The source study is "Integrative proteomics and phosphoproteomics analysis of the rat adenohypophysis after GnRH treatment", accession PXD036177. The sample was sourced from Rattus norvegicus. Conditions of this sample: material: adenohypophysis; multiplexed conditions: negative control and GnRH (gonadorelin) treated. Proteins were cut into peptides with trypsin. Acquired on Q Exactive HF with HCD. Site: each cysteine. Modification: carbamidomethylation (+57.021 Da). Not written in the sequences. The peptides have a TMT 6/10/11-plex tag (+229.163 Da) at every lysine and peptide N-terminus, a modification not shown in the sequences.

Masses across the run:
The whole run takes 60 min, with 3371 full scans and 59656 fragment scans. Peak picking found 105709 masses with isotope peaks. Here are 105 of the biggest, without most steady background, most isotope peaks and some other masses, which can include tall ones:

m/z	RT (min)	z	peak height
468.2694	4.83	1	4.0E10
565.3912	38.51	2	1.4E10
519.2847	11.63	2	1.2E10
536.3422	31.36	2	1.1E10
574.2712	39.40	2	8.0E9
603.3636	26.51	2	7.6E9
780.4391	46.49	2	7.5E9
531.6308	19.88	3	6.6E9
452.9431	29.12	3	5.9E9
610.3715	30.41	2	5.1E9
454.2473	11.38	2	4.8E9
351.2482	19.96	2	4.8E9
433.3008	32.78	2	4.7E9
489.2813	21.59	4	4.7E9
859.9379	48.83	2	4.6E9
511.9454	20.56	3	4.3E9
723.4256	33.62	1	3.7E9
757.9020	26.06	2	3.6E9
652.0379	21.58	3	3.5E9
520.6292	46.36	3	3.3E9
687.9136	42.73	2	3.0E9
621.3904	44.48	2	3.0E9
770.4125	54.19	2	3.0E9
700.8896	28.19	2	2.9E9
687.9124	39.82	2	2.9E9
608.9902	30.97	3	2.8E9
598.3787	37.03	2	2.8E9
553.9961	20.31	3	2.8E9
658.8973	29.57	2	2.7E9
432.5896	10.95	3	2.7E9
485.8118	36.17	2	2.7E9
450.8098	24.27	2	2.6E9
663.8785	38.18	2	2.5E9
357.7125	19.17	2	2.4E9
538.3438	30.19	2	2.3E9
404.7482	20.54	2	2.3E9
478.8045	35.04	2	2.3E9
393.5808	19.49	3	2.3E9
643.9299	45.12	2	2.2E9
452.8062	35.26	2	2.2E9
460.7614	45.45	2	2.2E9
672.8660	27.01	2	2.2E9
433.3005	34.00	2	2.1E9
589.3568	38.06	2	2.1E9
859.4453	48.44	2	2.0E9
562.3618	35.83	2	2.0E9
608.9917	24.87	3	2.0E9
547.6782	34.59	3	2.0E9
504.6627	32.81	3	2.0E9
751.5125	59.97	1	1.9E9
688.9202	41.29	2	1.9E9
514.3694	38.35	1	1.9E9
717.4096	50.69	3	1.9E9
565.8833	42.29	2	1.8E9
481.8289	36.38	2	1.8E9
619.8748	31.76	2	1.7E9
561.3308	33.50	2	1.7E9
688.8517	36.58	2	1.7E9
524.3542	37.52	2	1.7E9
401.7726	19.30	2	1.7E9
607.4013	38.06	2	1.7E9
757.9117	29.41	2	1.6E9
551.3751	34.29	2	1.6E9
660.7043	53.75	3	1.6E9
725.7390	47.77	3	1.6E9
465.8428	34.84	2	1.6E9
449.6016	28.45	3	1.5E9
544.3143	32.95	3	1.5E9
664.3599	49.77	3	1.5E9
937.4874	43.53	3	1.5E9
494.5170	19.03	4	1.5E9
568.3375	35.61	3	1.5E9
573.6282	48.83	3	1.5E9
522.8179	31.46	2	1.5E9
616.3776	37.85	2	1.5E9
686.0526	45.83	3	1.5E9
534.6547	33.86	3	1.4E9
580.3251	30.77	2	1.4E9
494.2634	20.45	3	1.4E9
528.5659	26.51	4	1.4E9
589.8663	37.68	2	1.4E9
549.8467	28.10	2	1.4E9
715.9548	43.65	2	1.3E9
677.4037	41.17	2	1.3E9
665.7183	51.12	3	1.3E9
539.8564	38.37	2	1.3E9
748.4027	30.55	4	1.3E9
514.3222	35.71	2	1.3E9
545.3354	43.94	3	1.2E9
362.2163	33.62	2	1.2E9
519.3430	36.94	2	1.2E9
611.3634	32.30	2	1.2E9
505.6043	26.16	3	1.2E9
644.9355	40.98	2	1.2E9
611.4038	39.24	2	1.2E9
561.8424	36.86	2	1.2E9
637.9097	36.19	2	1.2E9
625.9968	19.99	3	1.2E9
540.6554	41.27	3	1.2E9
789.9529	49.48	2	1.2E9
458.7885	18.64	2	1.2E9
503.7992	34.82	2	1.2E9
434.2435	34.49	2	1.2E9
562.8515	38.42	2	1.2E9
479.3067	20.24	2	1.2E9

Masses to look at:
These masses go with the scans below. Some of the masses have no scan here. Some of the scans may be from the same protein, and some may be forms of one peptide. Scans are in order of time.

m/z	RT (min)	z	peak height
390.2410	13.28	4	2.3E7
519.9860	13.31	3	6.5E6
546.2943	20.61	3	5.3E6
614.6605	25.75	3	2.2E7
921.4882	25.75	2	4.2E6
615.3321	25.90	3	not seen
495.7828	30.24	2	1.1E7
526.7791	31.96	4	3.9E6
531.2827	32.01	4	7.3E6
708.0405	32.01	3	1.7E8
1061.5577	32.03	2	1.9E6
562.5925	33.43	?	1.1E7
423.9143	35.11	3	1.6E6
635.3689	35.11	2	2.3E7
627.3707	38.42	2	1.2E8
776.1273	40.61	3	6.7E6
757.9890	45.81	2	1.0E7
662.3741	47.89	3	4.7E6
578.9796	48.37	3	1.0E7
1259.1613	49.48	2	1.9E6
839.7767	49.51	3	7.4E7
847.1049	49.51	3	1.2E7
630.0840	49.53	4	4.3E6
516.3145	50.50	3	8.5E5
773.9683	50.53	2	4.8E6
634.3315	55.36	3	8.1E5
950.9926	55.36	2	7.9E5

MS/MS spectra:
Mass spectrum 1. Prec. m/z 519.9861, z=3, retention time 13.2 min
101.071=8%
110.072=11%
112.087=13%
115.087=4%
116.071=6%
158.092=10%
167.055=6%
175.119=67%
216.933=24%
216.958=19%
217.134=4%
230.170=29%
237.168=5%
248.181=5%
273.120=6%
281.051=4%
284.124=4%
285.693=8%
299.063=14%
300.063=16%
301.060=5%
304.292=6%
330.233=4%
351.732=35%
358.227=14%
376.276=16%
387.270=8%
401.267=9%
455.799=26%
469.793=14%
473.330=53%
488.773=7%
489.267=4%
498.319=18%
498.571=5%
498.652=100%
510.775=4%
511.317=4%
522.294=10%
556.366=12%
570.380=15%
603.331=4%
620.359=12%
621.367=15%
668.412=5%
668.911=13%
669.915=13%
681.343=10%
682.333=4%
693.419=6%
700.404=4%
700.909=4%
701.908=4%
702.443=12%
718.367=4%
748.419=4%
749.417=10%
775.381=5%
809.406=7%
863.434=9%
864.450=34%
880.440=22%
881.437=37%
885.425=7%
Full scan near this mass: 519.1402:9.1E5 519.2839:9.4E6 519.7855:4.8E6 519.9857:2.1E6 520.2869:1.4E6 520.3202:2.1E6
Proposed peptide: KDVHM(+15.99)PK
Match probability: 99%
Could also be: nothing close
From: Small ribosomal subunit protein eS10 (Rps10, P63326)
Matched peaks:
110.072: immonium H
230.170: cleaved tag
237.168: y2^2
351.732: b2^2
376.276: y1
401.267: b3^2
469.793: b4^2
473.330: y2
498.652: precursor-64^3
556.366: y3-64
603.331: y3-17
620.359: y3
693.419: y4-64
702.443: b2

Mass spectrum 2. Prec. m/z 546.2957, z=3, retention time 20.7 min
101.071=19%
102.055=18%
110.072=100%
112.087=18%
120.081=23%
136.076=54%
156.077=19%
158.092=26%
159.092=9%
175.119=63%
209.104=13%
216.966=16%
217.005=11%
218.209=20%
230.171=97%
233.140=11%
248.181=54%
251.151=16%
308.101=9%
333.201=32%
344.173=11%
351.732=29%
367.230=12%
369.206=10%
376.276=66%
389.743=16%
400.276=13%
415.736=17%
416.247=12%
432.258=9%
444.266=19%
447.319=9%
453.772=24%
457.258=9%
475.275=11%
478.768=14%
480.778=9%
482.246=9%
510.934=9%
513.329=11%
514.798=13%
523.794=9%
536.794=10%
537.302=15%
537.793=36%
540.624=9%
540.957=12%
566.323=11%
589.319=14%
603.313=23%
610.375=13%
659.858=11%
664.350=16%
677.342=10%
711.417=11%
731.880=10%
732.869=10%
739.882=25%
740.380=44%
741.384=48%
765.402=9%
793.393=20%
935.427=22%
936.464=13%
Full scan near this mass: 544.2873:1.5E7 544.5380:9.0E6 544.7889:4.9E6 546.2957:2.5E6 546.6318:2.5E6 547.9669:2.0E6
Proposed peptide: KDEENMLSGR
Match probability: 99%
Could also be: nothing close
From: GPALPP motifs-containing protein 1 (Gpalpp1, Q4V893)
Matched peaks:
102.055: immonium E
112.087: immonium R-17
158.092: y1-17
175.119: y1
230.171: cleaved tag
351.732: b2^2
432.258: y4
480.778: b4^2
537.793: b5^2
540.624: precursor-17^3
540.957: precursor-17^3+i
603.313: b6^2
659.858: b7^2
677.342: y6
731.880: b9^2
935.427: y8

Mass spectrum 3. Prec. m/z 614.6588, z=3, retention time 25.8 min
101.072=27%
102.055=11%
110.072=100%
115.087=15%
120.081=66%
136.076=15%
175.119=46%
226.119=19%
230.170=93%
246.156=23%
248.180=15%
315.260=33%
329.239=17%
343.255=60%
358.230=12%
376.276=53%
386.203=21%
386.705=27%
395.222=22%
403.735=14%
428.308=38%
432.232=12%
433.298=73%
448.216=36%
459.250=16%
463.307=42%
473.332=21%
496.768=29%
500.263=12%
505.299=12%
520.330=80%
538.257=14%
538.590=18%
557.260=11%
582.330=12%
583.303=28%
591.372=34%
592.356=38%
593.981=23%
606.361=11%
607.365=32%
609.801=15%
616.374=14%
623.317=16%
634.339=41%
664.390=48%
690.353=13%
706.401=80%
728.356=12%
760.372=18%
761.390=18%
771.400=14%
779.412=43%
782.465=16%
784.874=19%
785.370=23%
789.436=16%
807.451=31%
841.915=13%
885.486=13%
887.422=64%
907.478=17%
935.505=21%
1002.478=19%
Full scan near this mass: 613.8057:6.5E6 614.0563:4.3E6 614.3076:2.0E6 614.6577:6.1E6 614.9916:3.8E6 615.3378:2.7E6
Proposed peptide: VVYDTQGADGSSGK
Match probability: 99%
Could also be: nothing close
From: Ras-related protein Rab-27B (Rab27b, Q99P74)
Matched peaks:
101.072: immonium Q
136.076: immonium Y
230.170: cleaved tag
329.239: b1
376.276: y1
428.308: b2
433.298: y2
520.330: y3
591.372: b3
607.365: y4
664.390: y5
706.401: b4
779.412: y6
789.436: b5-18
807.451: b5
907.478: y8
935.505: b6

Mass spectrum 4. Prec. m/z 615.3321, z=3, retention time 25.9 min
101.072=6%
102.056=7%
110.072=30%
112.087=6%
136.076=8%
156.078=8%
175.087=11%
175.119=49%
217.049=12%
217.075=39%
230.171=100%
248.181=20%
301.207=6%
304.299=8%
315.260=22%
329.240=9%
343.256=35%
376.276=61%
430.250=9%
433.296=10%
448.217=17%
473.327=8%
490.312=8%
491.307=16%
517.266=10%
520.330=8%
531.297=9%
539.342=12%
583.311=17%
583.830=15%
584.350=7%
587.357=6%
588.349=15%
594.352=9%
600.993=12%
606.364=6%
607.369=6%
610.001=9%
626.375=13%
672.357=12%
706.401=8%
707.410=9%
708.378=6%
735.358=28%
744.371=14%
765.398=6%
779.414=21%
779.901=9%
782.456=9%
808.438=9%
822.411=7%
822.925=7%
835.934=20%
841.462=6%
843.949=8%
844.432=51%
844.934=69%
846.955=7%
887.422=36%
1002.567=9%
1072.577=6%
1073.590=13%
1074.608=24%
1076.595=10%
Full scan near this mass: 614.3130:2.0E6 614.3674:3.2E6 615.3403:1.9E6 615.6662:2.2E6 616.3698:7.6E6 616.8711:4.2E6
Proposed peptide: VVYDTQGADGSSGK isolated at M+2
Match probability: 80%
Could also be: nothing close
From: Ras-related protein Rab-27B (Rab27b, Q99P74), if the peptide is right
Matched peaks:
101.072: immonium Q
136.076: immonium Y
230.171: cleaved tag
329.240: b1
376.276: y1
433.296: y2
520.330: y3
607.369: y4
706.401: b4
707.410: b4+i
779.414: y6

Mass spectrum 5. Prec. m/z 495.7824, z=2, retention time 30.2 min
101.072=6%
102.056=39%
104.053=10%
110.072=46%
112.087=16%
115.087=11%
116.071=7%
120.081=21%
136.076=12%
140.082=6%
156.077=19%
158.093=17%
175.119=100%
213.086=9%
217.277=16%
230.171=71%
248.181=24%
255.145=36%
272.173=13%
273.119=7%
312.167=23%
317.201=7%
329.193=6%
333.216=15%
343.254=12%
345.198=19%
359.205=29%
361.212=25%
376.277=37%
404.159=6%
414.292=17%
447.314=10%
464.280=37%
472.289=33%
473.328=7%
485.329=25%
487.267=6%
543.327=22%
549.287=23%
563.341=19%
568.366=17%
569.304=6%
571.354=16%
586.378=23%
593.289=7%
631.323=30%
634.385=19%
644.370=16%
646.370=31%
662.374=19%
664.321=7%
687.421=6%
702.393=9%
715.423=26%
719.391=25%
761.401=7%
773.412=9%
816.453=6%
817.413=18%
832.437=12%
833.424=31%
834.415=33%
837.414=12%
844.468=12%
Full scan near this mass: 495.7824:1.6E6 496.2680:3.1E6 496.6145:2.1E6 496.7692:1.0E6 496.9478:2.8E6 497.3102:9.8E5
Proposed peptide: DFGLGPR
Match probability: 99%
Could also be: nothing close
From: GPALPP motifs-containing protein 1 (Gpalpp1, Q4V893)
Matched peaks:
112.087: immonium R-17
120.081: immonium F
158.093: y1-17
175.119: y1
230.171: cleaved tag
255.145: y2-17
272.173: y2
312.167: y3-17
317.201: a1
329.193: y3
345.198: b1
487.267: precursor-17^2
549.287: b3
644.370: b4-18
646.370: y6
662.374: b4
719.391: b5
816.453: b6
Probably mixed in: LAATEETAISPR (3+, m/z 496.62): y3 359.205, b2 414.292, y4 472.289, b3 485.329, y5 543.327, b4 586.378, b5 715.423, y7 773.412, b6 844.468

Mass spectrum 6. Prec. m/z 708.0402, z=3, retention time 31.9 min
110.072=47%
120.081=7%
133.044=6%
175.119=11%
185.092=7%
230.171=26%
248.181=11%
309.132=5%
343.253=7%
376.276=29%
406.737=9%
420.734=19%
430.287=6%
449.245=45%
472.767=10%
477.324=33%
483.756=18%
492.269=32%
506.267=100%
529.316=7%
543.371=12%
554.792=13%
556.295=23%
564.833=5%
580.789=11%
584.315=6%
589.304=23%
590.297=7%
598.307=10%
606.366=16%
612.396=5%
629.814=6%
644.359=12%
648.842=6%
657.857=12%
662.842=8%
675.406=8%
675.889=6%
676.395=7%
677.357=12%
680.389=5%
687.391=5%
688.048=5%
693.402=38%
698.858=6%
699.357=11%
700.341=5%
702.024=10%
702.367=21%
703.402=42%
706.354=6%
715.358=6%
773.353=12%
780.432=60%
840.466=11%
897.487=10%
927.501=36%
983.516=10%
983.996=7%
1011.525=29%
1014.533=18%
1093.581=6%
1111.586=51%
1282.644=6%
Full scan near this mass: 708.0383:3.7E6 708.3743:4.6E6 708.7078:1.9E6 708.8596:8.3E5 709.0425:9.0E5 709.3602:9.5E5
Proposed peptide: ISLCHGNPSFSSETK
Match probability: 99%
Could also be: nothing close
From: Murinoglobulin-1 (Mug1, Q03626)
Matched peaks:
110.072: immonium H
120.081: immonium F
133.044: immonium C(cam)
185.092: int(PS)
230.171: cleaved tag
309.132: int(HGN)
343.253: b1
376.276: y1
420.734: b5^2
430.287: b2
449.245: b6^2
477.324: y2
506.267: b7^2
543.371: b3
554.792: b8^2
556.295: y8^2
589.304: b9-18^2
598.307: b9^2
606.366: y3
662.842: b10-18^2
675.406: a4
693.402: y4
702.367: precursor-17^3
703.402: b4
706.354: b11-18^2
715.358: b11^2
780.432: y5
840.466: b5
897.487: b6
927.501: y6
1011.525: b7
1014.533: y7
1093.581: y8-18
1111.586: y8
1282.644: y10

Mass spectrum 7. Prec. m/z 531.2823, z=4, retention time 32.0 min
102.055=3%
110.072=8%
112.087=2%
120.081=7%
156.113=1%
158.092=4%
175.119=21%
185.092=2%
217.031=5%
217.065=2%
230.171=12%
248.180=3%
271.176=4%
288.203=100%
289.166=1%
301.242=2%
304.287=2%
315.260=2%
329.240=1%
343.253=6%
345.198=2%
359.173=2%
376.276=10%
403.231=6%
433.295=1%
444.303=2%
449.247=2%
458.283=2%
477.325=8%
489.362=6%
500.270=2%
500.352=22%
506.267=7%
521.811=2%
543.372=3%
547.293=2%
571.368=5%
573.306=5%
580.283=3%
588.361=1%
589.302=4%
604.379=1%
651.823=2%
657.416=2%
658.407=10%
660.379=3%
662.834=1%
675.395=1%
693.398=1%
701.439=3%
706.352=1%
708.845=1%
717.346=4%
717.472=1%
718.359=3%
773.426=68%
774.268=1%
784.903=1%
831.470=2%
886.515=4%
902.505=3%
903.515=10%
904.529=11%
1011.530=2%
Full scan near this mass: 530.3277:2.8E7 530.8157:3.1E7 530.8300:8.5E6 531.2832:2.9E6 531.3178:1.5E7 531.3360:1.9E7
Same neutral mass as scan 6, in a different charge state and at about the same time. Shared peaks include that scan's b1, b3, b6^2, b7, b7^2, y1, y2 and y4.
Proposed peptide: ISLCHGNPSFSSETK
Match probability: 99%
Could also be: nothing close
From: Murinoglobulin-1 (Mug1, Q03626)
Matched peaks:
102.055: immonium E
110.072: immonium H
120.081: immonium F
230.171: cleaved tag
315.260: a1
343.253: b1
376.276: y1
449.247: b6^2
477.325: y2
506.267: b7^2
543.372: b3
547.293: y8-18^2
588.361: y3-18
589.302: b9-18^2
662.834: b10-18^2
675.395: y4-18
693.398: y4
706.352: b11-18^2
1011.530: b7

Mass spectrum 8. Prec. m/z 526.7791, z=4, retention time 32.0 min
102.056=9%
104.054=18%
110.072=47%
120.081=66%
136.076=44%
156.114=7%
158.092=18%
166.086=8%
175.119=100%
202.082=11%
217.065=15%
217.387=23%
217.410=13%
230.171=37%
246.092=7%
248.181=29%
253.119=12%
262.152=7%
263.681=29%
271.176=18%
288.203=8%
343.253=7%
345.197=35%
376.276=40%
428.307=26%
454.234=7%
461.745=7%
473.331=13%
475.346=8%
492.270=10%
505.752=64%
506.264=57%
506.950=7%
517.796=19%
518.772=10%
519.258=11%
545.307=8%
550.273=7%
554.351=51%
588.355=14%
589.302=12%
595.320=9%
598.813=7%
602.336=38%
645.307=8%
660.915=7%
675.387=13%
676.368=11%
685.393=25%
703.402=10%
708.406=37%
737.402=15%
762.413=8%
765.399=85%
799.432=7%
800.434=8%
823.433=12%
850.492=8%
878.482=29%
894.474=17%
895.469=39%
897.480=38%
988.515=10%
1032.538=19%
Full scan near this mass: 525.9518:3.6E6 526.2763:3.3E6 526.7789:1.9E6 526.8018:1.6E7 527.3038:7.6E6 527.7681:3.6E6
Proposed peptide: ISLCHGNPSFSSET(-18.01)K
Match probability: 45%
Could also be: ISLCHGNPS(-18.01)FSSETK [15%]; ISLCHGNPSFSS(-18.01)ETK [15%]; ISLCHGNPSFSSE(-18.01)TK [15%]
From: Murinoglobulin-1 (Mug1, Q03626)
Matched peaks for the first candidate:
102.056: immonium E
110.072: immonium H
120.081: immonium F
230.171: cleaved tag
343.253: b1
376.276: y1
506.264: b7^2
588.355: y3
589.302: b9-18^2
675.387: y4
685.393: b4-18
703.402: b4
762.413: y5
897.480: b6

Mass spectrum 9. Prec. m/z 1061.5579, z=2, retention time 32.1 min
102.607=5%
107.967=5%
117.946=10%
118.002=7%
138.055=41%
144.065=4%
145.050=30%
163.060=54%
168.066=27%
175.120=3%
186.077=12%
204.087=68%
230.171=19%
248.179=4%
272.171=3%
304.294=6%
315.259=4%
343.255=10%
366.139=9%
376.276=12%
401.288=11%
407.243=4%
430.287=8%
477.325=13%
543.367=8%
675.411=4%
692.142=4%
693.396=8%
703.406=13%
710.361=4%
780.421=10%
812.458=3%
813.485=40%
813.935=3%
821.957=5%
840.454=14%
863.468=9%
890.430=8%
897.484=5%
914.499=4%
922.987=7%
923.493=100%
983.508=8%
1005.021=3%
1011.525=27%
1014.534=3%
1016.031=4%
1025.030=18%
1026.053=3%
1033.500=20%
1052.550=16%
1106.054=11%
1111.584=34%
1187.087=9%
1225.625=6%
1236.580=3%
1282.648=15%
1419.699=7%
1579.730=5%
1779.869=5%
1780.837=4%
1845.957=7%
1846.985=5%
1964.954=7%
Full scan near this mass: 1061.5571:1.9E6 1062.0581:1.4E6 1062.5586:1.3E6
The same neutral mass as scan 7, in a different charge state and at about the same time. Recurring here: that scan's b1, b3, b7, y1, y2 and y4.
Proposed peptide: ISLCHGNPSFSSETK
Match probability: 99%
Could also be: nothing close
From: Murinoglobulin-1 (Mug1, Q03626)
Matched peaks:
230.171: cleaved tag
315.259: a1
343.255: b1
376.276: y1
430.287: b2
477.325: y2
543.367: b3
675.411: a4
693.396: y4
703.406: b4
710.361: y11^2
780.421: y5
840.454: b5
890.430: y14^2
897.484: b6
1011.525: b7
1014.534: y7
1052.550: precursor-18^2
1111.584: y8
1225.625: y9
1282.648: y10
1419.699: y11
1579.730: y12
1779.869: y14

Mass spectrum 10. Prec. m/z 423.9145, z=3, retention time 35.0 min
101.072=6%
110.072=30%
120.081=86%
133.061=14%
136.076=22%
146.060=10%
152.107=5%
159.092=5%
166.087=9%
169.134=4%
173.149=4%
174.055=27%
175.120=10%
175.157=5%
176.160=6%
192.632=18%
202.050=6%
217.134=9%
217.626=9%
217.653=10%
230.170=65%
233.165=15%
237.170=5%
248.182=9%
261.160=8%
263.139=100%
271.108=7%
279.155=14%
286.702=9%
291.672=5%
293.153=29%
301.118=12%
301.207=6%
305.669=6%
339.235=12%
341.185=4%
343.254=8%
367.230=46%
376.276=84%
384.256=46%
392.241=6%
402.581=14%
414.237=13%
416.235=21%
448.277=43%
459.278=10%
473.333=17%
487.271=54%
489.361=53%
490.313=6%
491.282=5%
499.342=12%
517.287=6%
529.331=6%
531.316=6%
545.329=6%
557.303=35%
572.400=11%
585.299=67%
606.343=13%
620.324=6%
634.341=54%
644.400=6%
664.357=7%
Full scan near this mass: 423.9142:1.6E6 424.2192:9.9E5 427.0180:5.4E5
Proposed peptide: GEAFM(+15.99)LK
Match probability: 99%
Could also be: nothing close
From: Murinoglobulin-1 (Mug1, Q03626)
Matched peaks:
120.081: immonium F
230.170: cleaved tag
376.276: y1
402.581: precursor-64^3
416.235: b2
459.278: a3
487.271: b3
489.361: y2
572.400: y3-64
606.343: a4
634.341: b4

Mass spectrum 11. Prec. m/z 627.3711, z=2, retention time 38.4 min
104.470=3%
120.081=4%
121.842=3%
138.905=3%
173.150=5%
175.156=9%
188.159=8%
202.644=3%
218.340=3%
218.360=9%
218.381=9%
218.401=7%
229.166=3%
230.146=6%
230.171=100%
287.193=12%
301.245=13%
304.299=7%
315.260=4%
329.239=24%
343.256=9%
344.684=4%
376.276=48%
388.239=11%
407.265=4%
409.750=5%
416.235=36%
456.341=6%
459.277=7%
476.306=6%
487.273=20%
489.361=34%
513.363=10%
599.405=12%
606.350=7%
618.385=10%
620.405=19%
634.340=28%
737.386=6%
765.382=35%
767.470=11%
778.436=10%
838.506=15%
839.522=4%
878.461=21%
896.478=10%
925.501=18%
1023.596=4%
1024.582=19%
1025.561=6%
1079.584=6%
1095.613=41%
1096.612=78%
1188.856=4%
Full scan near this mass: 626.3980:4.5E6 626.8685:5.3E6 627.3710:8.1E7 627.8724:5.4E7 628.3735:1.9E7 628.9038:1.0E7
Compared with scan 10, this peptide measures about 15.99 Da lighter. The peaks in common include that scan's b2, b3, b4, y1 and y2.
Proposed peptide: GEAFMLK
Match probability: 99%
Could also be: nothing close
From: Murinoglobulin-1 (Mug1, Q03626)
Matched peaks:
120.081: immonium F
230.171: cleaved tag
287.193: b1
376.276: y1
388.239: a2
416.235: b2
459.277: a3
487.273: b3
489.361: y2
606.350: a4
620.405: y3
634.340: b4
737.386: a5
765.382: b5
767.470: y4
838.506: y5
878.461: b6

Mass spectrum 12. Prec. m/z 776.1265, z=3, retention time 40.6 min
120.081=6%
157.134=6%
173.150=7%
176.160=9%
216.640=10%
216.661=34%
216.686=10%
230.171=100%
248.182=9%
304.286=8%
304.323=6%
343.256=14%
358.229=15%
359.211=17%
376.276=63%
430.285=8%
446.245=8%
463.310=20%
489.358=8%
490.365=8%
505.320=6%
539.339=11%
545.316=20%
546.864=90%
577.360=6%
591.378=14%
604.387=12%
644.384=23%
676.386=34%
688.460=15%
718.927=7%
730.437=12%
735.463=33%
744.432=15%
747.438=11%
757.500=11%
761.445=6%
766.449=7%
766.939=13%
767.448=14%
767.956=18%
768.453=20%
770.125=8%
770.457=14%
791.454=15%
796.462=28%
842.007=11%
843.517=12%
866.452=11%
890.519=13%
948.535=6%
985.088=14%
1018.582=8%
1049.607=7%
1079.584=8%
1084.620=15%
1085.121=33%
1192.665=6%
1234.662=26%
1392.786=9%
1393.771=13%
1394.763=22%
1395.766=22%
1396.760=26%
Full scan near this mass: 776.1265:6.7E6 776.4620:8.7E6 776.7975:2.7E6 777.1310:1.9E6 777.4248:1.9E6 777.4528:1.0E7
Proposed peptide: ESVVFVQTDKPVYK
Match probability: 99%
Could also be: nothing close
From: Murinoglobulin-1 (Mug1, Q03626)
Matched peaks:
120.081: immonium F
230.171: cleaved tag
359.211: b1
376.276: y1
446.245: b2
539.339: y2
545.316: b3
546.864: y5^2
604.387: y6^2
644.384: b4
718.927: y8^2
735.463: y4
768.453: y9^2
770.125: precursor-18^3
770.457: precursor-17^3
791.454: b5
796.462: b10^2
842.007: y10^2
890.519: b6
1018.582: b7
1234.662: b9

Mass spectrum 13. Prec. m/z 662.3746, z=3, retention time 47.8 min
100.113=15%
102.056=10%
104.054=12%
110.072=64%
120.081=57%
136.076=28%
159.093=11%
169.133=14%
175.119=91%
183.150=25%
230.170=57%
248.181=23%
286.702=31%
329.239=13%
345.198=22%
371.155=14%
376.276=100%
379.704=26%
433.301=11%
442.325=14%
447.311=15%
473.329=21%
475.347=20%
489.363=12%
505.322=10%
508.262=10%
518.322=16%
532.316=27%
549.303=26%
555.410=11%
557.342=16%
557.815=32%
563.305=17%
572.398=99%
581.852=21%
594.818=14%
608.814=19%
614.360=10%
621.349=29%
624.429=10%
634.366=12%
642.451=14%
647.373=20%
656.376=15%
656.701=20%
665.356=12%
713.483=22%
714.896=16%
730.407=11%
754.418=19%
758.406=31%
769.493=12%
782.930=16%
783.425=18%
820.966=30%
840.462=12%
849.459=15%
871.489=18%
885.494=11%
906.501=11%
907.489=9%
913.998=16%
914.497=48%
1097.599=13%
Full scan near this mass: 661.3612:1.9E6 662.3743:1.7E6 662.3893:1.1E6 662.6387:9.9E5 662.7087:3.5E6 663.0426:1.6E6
Proposed peptide: DYLHLPPEIVPATLR with a sodium ion in place of a proton (+21.982 Da) (unlocalised)
Match probability: 90%
Could also be: nothing close
From: Small ribosomal subunit protein eS10 (Rps10, P63326)
Matched peaks:
110.072: immonium H
136.076: immonium Y
175.119: y1
230.170: cleaved tag
345.198: b1
379.704: b4^2
508.262: b2
549.303: y10-17^2
557.342: y5
557.815: y10^2
608.814: b8^2
614.360: y11^2
621.349: b3
656.376: precursor-18^3
656.701: precursor-17^3
665.356: b9^2
714.896: b10^2
730.407: a4
754.418: b11-18^2
758.406: b4
769.493: y7
820.966: y14^2
849.459: b13^2
871.489: b5
1097.599: y10-17

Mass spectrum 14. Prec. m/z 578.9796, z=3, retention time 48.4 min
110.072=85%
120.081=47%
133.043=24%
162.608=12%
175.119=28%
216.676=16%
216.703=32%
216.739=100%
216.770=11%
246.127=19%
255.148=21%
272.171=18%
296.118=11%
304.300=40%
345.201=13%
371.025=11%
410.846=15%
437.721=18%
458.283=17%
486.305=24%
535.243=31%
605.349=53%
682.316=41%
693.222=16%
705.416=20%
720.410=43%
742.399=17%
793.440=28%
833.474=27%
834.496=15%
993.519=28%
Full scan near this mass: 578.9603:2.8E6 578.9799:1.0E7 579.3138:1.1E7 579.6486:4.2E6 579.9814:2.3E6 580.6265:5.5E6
Proposed peptide: DLFHCLSFTIPR
Match probability: 99%
Could also be: nothing close
From: Murinoglobulin-1 (Mug1, Q03626)
Matched peaks:
110.072: immonium H
120.081: immonium F
133.043: immonium C(cam)
175.119: y1
255.148: y2-17
272.171: y2
345.201: b1
458.283: b2
486.305: y4
605.349: b3
720.410: y6
742.399: b4
833.474: y7
993.519: y8

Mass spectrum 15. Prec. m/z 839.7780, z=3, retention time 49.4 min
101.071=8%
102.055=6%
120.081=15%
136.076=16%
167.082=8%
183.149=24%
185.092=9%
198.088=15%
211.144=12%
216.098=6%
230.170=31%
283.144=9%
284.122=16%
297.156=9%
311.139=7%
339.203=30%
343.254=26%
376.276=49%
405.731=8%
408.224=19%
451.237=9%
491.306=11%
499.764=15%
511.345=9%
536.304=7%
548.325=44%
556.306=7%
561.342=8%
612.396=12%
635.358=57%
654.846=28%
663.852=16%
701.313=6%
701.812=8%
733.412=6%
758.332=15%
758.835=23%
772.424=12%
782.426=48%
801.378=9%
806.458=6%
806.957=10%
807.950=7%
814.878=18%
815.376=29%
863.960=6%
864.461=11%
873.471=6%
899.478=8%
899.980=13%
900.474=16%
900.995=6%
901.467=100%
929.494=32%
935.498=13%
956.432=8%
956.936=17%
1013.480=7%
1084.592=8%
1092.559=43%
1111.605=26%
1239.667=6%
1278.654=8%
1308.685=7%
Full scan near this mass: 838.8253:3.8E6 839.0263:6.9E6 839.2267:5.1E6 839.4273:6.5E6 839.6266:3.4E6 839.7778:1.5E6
Proposed peptide: IPATCEPIQSVYFFSGDK
Match probability: 99%
Could also be: nothing close
From: Aa1018 (Vtn, Q7TQ11)
Matched peaks:
101.071: immonium Q
102.055: immonium E
120.081: immonium F
136.076: immonium Y
183.149: int(PI-28)
198.088: int(QS-18)
211.144: int(PI)
216.098: int(QS)
230.170: cleaved tag
283.144: int(YF-28)
311.139: int(YF)
339.203: int(PIQ)
343.254: b1
376.276: y1
491.306: y2
511.345: b3
548.325: y3
612.396: b4
635.358: y4
772.424: b5
782.426: y5
873.471: a6
901.467: b6
929.494: y6
1092.559: y7
1111.605: b8
1239.667: b9
1278.654: y9
1308.685: b10-18

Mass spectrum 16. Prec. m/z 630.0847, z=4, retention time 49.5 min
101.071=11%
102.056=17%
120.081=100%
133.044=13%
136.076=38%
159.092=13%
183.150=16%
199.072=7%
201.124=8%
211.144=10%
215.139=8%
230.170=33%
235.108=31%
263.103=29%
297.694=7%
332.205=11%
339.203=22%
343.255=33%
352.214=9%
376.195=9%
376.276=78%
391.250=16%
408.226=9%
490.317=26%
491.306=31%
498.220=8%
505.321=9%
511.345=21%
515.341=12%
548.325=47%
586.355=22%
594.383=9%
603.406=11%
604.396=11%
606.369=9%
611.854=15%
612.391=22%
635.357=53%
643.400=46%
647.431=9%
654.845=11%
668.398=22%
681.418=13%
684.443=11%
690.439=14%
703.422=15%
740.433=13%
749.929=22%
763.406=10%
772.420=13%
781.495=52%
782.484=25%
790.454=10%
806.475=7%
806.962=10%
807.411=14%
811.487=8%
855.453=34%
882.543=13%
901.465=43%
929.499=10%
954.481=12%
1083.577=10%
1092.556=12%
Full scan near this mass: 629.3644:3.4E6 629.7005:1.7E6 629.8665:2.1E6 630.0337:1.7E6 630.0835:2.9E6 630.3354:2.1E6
The same neutral mass as scan 15, in a different charge state and at about the same time. The peaks in common include scan 15's b5, b6, y1, y2, y3, y4, y6 and y7.
Proposed peptide: IPATCEPIQSVYFFSGDK
Match probability: 99%
Could also be: nothing close
From: Aa1018 (Vtn, Q7TQ11)
Matched peaks:
101.071: immonium Q
102.056: immonium E
120.081: immonium F
133.044: immonium C(cam)
136.076: immonium Y
230.170: cleaved tag
339.203: int(PIQ)
343.255: b1
376.276: y1
491.306: y2
511.345: b3
548.325: y3
594.383: b4-18
612.391: b4
635.357: y4
772.420: b5
901.465: b6
929.499: y6
1092.556: y7
Probably mixed in: GLWPGVEDLSLNK (3+, m/z 629.37): y2 490.317, b3 586.355, y3 603.406, y4 690.439, b5 740.433, b8 1083.577

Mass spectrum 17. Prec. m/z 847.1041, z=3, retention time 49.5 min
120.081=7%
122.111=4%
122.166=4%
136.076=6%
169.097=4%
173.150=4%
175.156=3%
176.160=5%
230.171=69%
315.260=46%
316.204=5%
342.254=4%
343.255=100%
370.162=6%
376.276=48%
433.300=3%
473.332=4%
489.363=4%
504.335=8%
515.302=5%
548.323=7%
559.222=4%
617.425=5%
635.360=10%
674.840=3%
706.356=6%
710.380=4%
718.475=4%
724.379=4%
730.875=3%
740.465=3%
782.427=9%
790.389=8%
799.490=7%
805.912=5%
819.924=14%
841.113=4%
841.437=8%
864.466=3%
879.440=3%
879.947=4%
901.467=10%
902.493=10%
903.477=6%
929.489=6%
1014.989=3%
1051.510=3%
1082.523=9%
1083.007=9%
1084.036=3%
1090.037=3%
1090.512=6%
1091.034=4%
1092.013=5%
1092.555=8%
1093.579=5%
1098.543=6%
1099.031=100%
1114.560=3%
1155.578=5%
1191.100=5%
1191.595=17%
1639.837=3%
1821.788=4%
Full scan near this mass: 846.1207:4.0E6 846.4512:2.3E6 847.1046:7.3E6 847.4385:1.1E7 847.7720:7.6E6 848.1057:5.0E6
Proposed peptide: unknown

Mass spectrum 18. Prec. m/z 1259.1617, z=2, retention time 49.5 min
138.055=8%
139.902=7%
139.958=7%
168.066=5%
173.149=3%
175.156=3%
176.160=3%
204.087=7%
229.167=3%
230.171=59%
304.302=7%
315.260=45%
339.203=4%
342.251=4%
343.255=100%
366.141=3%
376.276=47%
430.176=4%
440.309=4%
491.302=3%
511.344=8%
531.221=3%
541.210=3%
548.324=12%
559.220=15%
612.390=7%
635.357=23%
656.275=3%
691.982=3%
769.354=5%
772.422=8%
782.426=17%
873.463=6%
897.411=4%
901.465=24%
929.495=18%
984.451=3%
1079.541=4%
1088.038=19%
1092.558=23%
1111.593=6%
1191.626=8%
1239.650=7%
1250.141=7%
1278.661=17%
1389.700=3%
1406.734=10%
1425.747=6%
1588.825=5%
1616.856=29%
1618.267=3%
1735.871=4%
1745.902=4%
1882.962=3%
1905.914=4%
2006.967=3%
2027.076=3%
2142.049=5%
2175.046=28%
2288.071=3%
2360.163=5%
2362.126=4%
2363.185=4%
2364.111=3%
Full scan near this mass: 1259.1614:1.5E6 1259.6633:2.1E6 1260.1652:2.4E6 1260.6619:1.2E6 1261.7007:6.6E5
The same neutral mass as scan 16, at another charge and at about the same time. The peaks in common include scan 16's b5, b6, y1, y2, y3, y4, y6 and y7.
Proposed peptide: IPATCEPIQSVYFFSGDK
Match probability: 99%
Could also be: nothing close
From: Aa1018 (Vtn, Q7TQ11)
Matched peaks:
230.171: cleaved tag
315.260: a1
339.203: int(PIQ)
343.255: b1
376.276: y1
430.176: int(PATC)
440.309: b2
491.302: y2
511.344: b3
548.324: y3
559.220: int(PATCE)
612.390: b4
635.357: y4
656.275: int(PATCEP)
772.422: b5
782.426: y5
873.463: y13^2
901.465: b6
929.495: y6
1088.038: y17^2
1092.558: y7
1111.593: b8
1191.626: y8
1239.650: b9
1250.141: precursor-18^2
1278.661: y9
1389.700: y10-17
1406.734: y10
1425.747: b11
1588.825: b12
1616.856: y12
1735.871: b13
1745.902: y13
1882.962: b14
1905.914: y14
2006.967: y15
2142.049: b17
2175.046: y17

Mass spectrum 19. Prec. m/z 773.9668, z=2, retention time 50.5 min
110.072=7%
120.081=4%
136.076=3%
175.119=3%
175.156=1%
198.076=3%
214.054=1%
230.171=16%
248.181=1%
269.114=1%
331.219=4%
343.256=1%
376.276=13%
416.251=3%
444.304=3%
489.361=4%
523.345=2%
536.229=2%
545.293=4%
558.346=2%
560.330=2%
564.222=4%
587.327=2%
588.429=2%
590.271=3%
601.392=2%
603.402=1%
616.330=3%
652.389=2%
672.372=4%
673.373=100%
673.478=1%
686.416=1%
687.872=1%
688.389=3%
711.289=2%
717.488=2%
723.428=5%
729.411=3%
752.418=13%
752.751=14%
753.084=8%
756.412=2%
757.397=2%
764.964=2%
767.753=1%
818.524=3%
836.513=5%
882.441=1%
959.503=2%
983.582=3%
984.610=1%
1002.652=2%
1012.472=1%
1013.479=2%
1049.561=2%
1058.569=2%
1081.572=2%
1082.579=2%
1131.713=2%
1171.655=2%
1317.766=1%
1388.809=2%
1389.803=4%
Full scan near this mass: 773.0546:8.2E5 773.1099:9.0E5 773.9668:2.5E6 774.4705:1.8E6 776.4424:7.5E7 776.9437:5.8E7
Proposed peptide: WEALTEVLK
Match probability: 99%
Could also be: nothing close
From: DNA repair endonuclease XPF (Ercc4, D3ZT95)
Matched peaks:
230.171: cleaved tag
376.276: y1
416.251: b1
489.361: y2
545.293: b2
588.429: y3
616.330: b3
729.411: b4
764.964: precursor-18^2
818.524: y5
959.503: b6
1002.652: y7
1058.569: b7
1171.655: b8

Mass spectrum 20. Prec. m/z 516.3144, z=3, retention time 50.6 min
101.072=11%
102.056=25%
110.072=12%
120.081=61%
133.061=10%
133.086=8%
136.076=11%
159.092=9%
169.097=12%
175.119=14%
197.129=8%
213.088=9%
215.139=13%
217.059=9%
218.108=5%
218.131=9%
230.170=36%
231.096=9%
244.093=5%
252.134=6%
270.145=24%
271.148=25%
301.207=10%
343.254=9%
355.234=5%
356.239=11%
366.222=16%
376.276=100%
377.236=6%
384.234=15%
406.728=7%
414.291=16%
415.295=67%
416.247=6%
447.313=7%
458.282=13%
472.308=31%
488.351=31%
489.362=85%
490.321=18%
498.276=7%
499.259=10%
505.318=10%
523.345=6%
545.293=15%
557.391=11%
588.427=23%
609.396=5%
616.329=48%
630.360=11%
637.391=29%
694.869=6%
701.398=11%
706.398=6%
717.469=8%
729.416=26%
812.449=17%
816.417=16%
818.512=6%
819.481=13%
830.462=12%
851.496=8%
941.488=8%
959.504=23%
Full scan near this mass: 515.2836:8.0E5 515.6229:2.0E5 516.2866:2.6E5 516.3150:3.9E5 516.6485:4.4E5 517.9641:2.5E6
Same neutral mass as scan 19, at another charge and at about the same time. Shared peaks include scan 19's b2, b3, b4, b6, y1, y2, y3 and y5.
Proposed peptide: WEALTEVLK
Match probability: 99%
Could also be: nothing close
From: DNA repair endonuclease XPF (Ercc4, D3ZT95)
Matched peaks:
102.056: immonium E
159.092: immonium W
230.170: cleaved tag
376.276: y1
416.247: b1
489.362: y2
545.293: b2
588.427: y3
616.329: b3
717.469: y4
729.416: b4
812.449: b5-18
818.512: y5
830.462: b5
941.488: b6-18
959.504: b6

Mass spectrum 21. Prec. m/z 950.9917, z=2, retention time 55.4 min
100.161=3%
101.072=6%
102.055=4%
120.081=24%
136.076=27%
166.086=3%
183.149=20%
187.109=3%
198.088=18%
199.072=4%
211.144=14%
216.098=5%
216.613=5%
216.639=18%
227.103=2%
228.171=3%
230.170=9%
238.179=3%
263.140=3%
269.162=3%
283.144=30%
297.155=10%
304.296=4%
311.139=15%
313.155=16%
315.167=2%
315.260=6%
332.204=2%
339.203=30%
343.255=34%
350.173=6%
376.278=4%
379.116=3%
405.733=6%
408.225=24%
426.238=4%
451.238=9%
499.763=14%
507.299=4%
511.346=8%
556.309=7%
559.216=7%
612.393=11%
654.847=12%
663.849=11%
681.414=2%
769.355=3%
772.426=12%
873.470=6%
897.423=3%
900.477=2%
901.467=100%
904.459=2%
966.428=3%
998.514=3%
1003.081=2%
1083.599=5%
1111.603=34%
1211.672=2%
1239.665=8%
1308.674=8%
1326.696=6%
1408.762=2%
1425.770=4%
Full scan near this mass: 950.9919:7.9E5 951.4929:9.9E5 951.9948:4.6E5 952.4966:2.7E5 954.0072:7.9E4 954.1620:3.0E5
Compared with scan 18, this peptide measures about 616.34 Da lighter. The peaks in common include scan 18's b1, b3, b4, b5, b6, b8, b9 and b11. Moved by the same mass: scan 18's y5 to 166.086 (y1 here), y6 to 313.155 (y2 here).
Proposed peptide: IPATCEPIQSVYFF
Match probability: 99%
Could also be: nothing close
From: Aa1018 (Vtn, Q7TQ11)
Matched peaks:
101.072: immonium Q
102.055: immonium E
120.081: immonium F
136.076: immonium Y
166.086: y1
183.149: int(PI-28)
187.109: int(SV)
198.088: int(QS-18)
211.144: int(PI)
216.098: int(QS)
227.103: int(EP)
230.170: cleaved tag
263.140: int(VY)
283.144: int(YF-28)
297.155: int(QSV-18)
311.139: int(YF)
313.155: y2
315.167: int(QSV)
315.260: a1
339.203: int(PIQ)
343.255: b1
350.173: int(SVY)
426.238: int(PIQS)
511.346: b3
559.216: int(PATCE)
612.393: b4
772.426: b5
873.470: a6
901.467: b6
998.514: b7
1111.603: b8
1211.672: a9
1239.665: b9
1308.674: b10-18
1326.696: b10
1425.770: b11

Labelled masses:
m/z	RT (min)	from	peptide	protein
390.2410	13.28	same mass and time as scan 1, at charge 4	KDVHM(+15.99)PK	Rps10
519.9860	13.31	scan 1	KDVHM(+15.99)PK	Rps10
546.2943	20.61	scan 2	KDEENMLSGR	Gpalpp1
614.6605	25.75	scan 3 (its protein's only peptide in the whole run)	VVYDTQGADGSSGK	Rab27b (rests on one peptide)
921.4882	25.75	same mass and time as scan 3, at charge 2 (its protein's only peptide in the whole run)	VVYDTQGADGSSGK	Rab27b (rests on one peptide)
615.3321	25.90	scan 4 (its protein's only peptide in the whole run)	VVYDTQGADGSSGK isolated at M+2 (uncertain)	Rab27b, if the peptide is right (rests on one peptide)
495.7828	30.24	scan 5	DFGLGPR	Gpalpp1
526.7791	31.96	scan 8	ISLCHGNPSFSSET(-18.01)K (site uncertain)	Mug1
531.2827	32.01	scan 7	ISLCHGNPSFSSETK	Mug1
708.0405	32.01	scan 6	ISLCHGNPSFSSETK	Mug1
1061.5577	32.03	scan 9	ISLCHGNPSFSSETK	Mug1
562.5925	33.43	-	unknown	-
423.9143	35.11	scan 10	GEAFM(+15.99)LK	Mug1
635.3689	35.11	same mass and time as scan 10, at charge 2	GEAFM(+15.99)LK	Mug1
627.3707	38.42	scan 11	GEAFMLK	Mug1
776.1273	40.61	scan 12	ESVVFVQTDKPVYK	Mug1
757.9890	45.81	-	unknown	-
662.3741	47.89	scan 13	DYLHLPPEIVPATLR, carrying a sodium ion in place of a proton (+21.982 Da) at an undetermined site	Rps10
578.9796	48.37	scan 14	DLFHCLSFTIPR	Mug1
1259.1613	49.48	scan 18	IPATCEPIQSVYFFSGDK	Vtn
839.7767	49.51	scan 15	IPATCEPIQSVYFFSGDK	Vtn
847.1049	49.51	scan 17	unknown	-
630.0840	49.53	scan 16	IPATCEPIQSVYFFSGDK	Vtn
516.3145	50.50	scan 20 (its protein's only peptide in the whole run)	WEALTEVLK	Ercc4 (rests on one peptide)
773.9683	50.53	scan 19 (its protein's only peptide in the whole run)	WEALTEVLK	Ercc4 (rests on one peptide)
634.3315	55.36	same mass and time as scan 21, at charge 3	IPATCEPIQSVYFF	Vtn
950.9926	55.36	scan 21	IPATCEPIQSVYFF	Vtn

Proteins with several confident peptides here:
- Scans 1 and 13: 2 peptides of Small ribosomal subunit protein eS10 (Rps10, P63326). These scans cover residues 25-31 and 81-95 of its 165 residues.
- Scans 2 and 5: 2 peptides of GPALPP motifs-containing protein 1 (Gpalpp1, Q4V893). These scans cover residues 209-215 and 255-264 of its 348 residues.
- Scans 6, 7, 8, 9, 10, 11, 12 and 14: 4 peptides of Murinoglobulin-1 (Mug1, Q03626). These scans cover residues 82-93, 126-139, 266-280 and 818-824 of its 1487 residues.
- Scans 15, 16, 18 and 21: 2 peptides of Aa1018 (Vtn, Q7TQ11). These scans cover residues 439-456 of its 490 residues.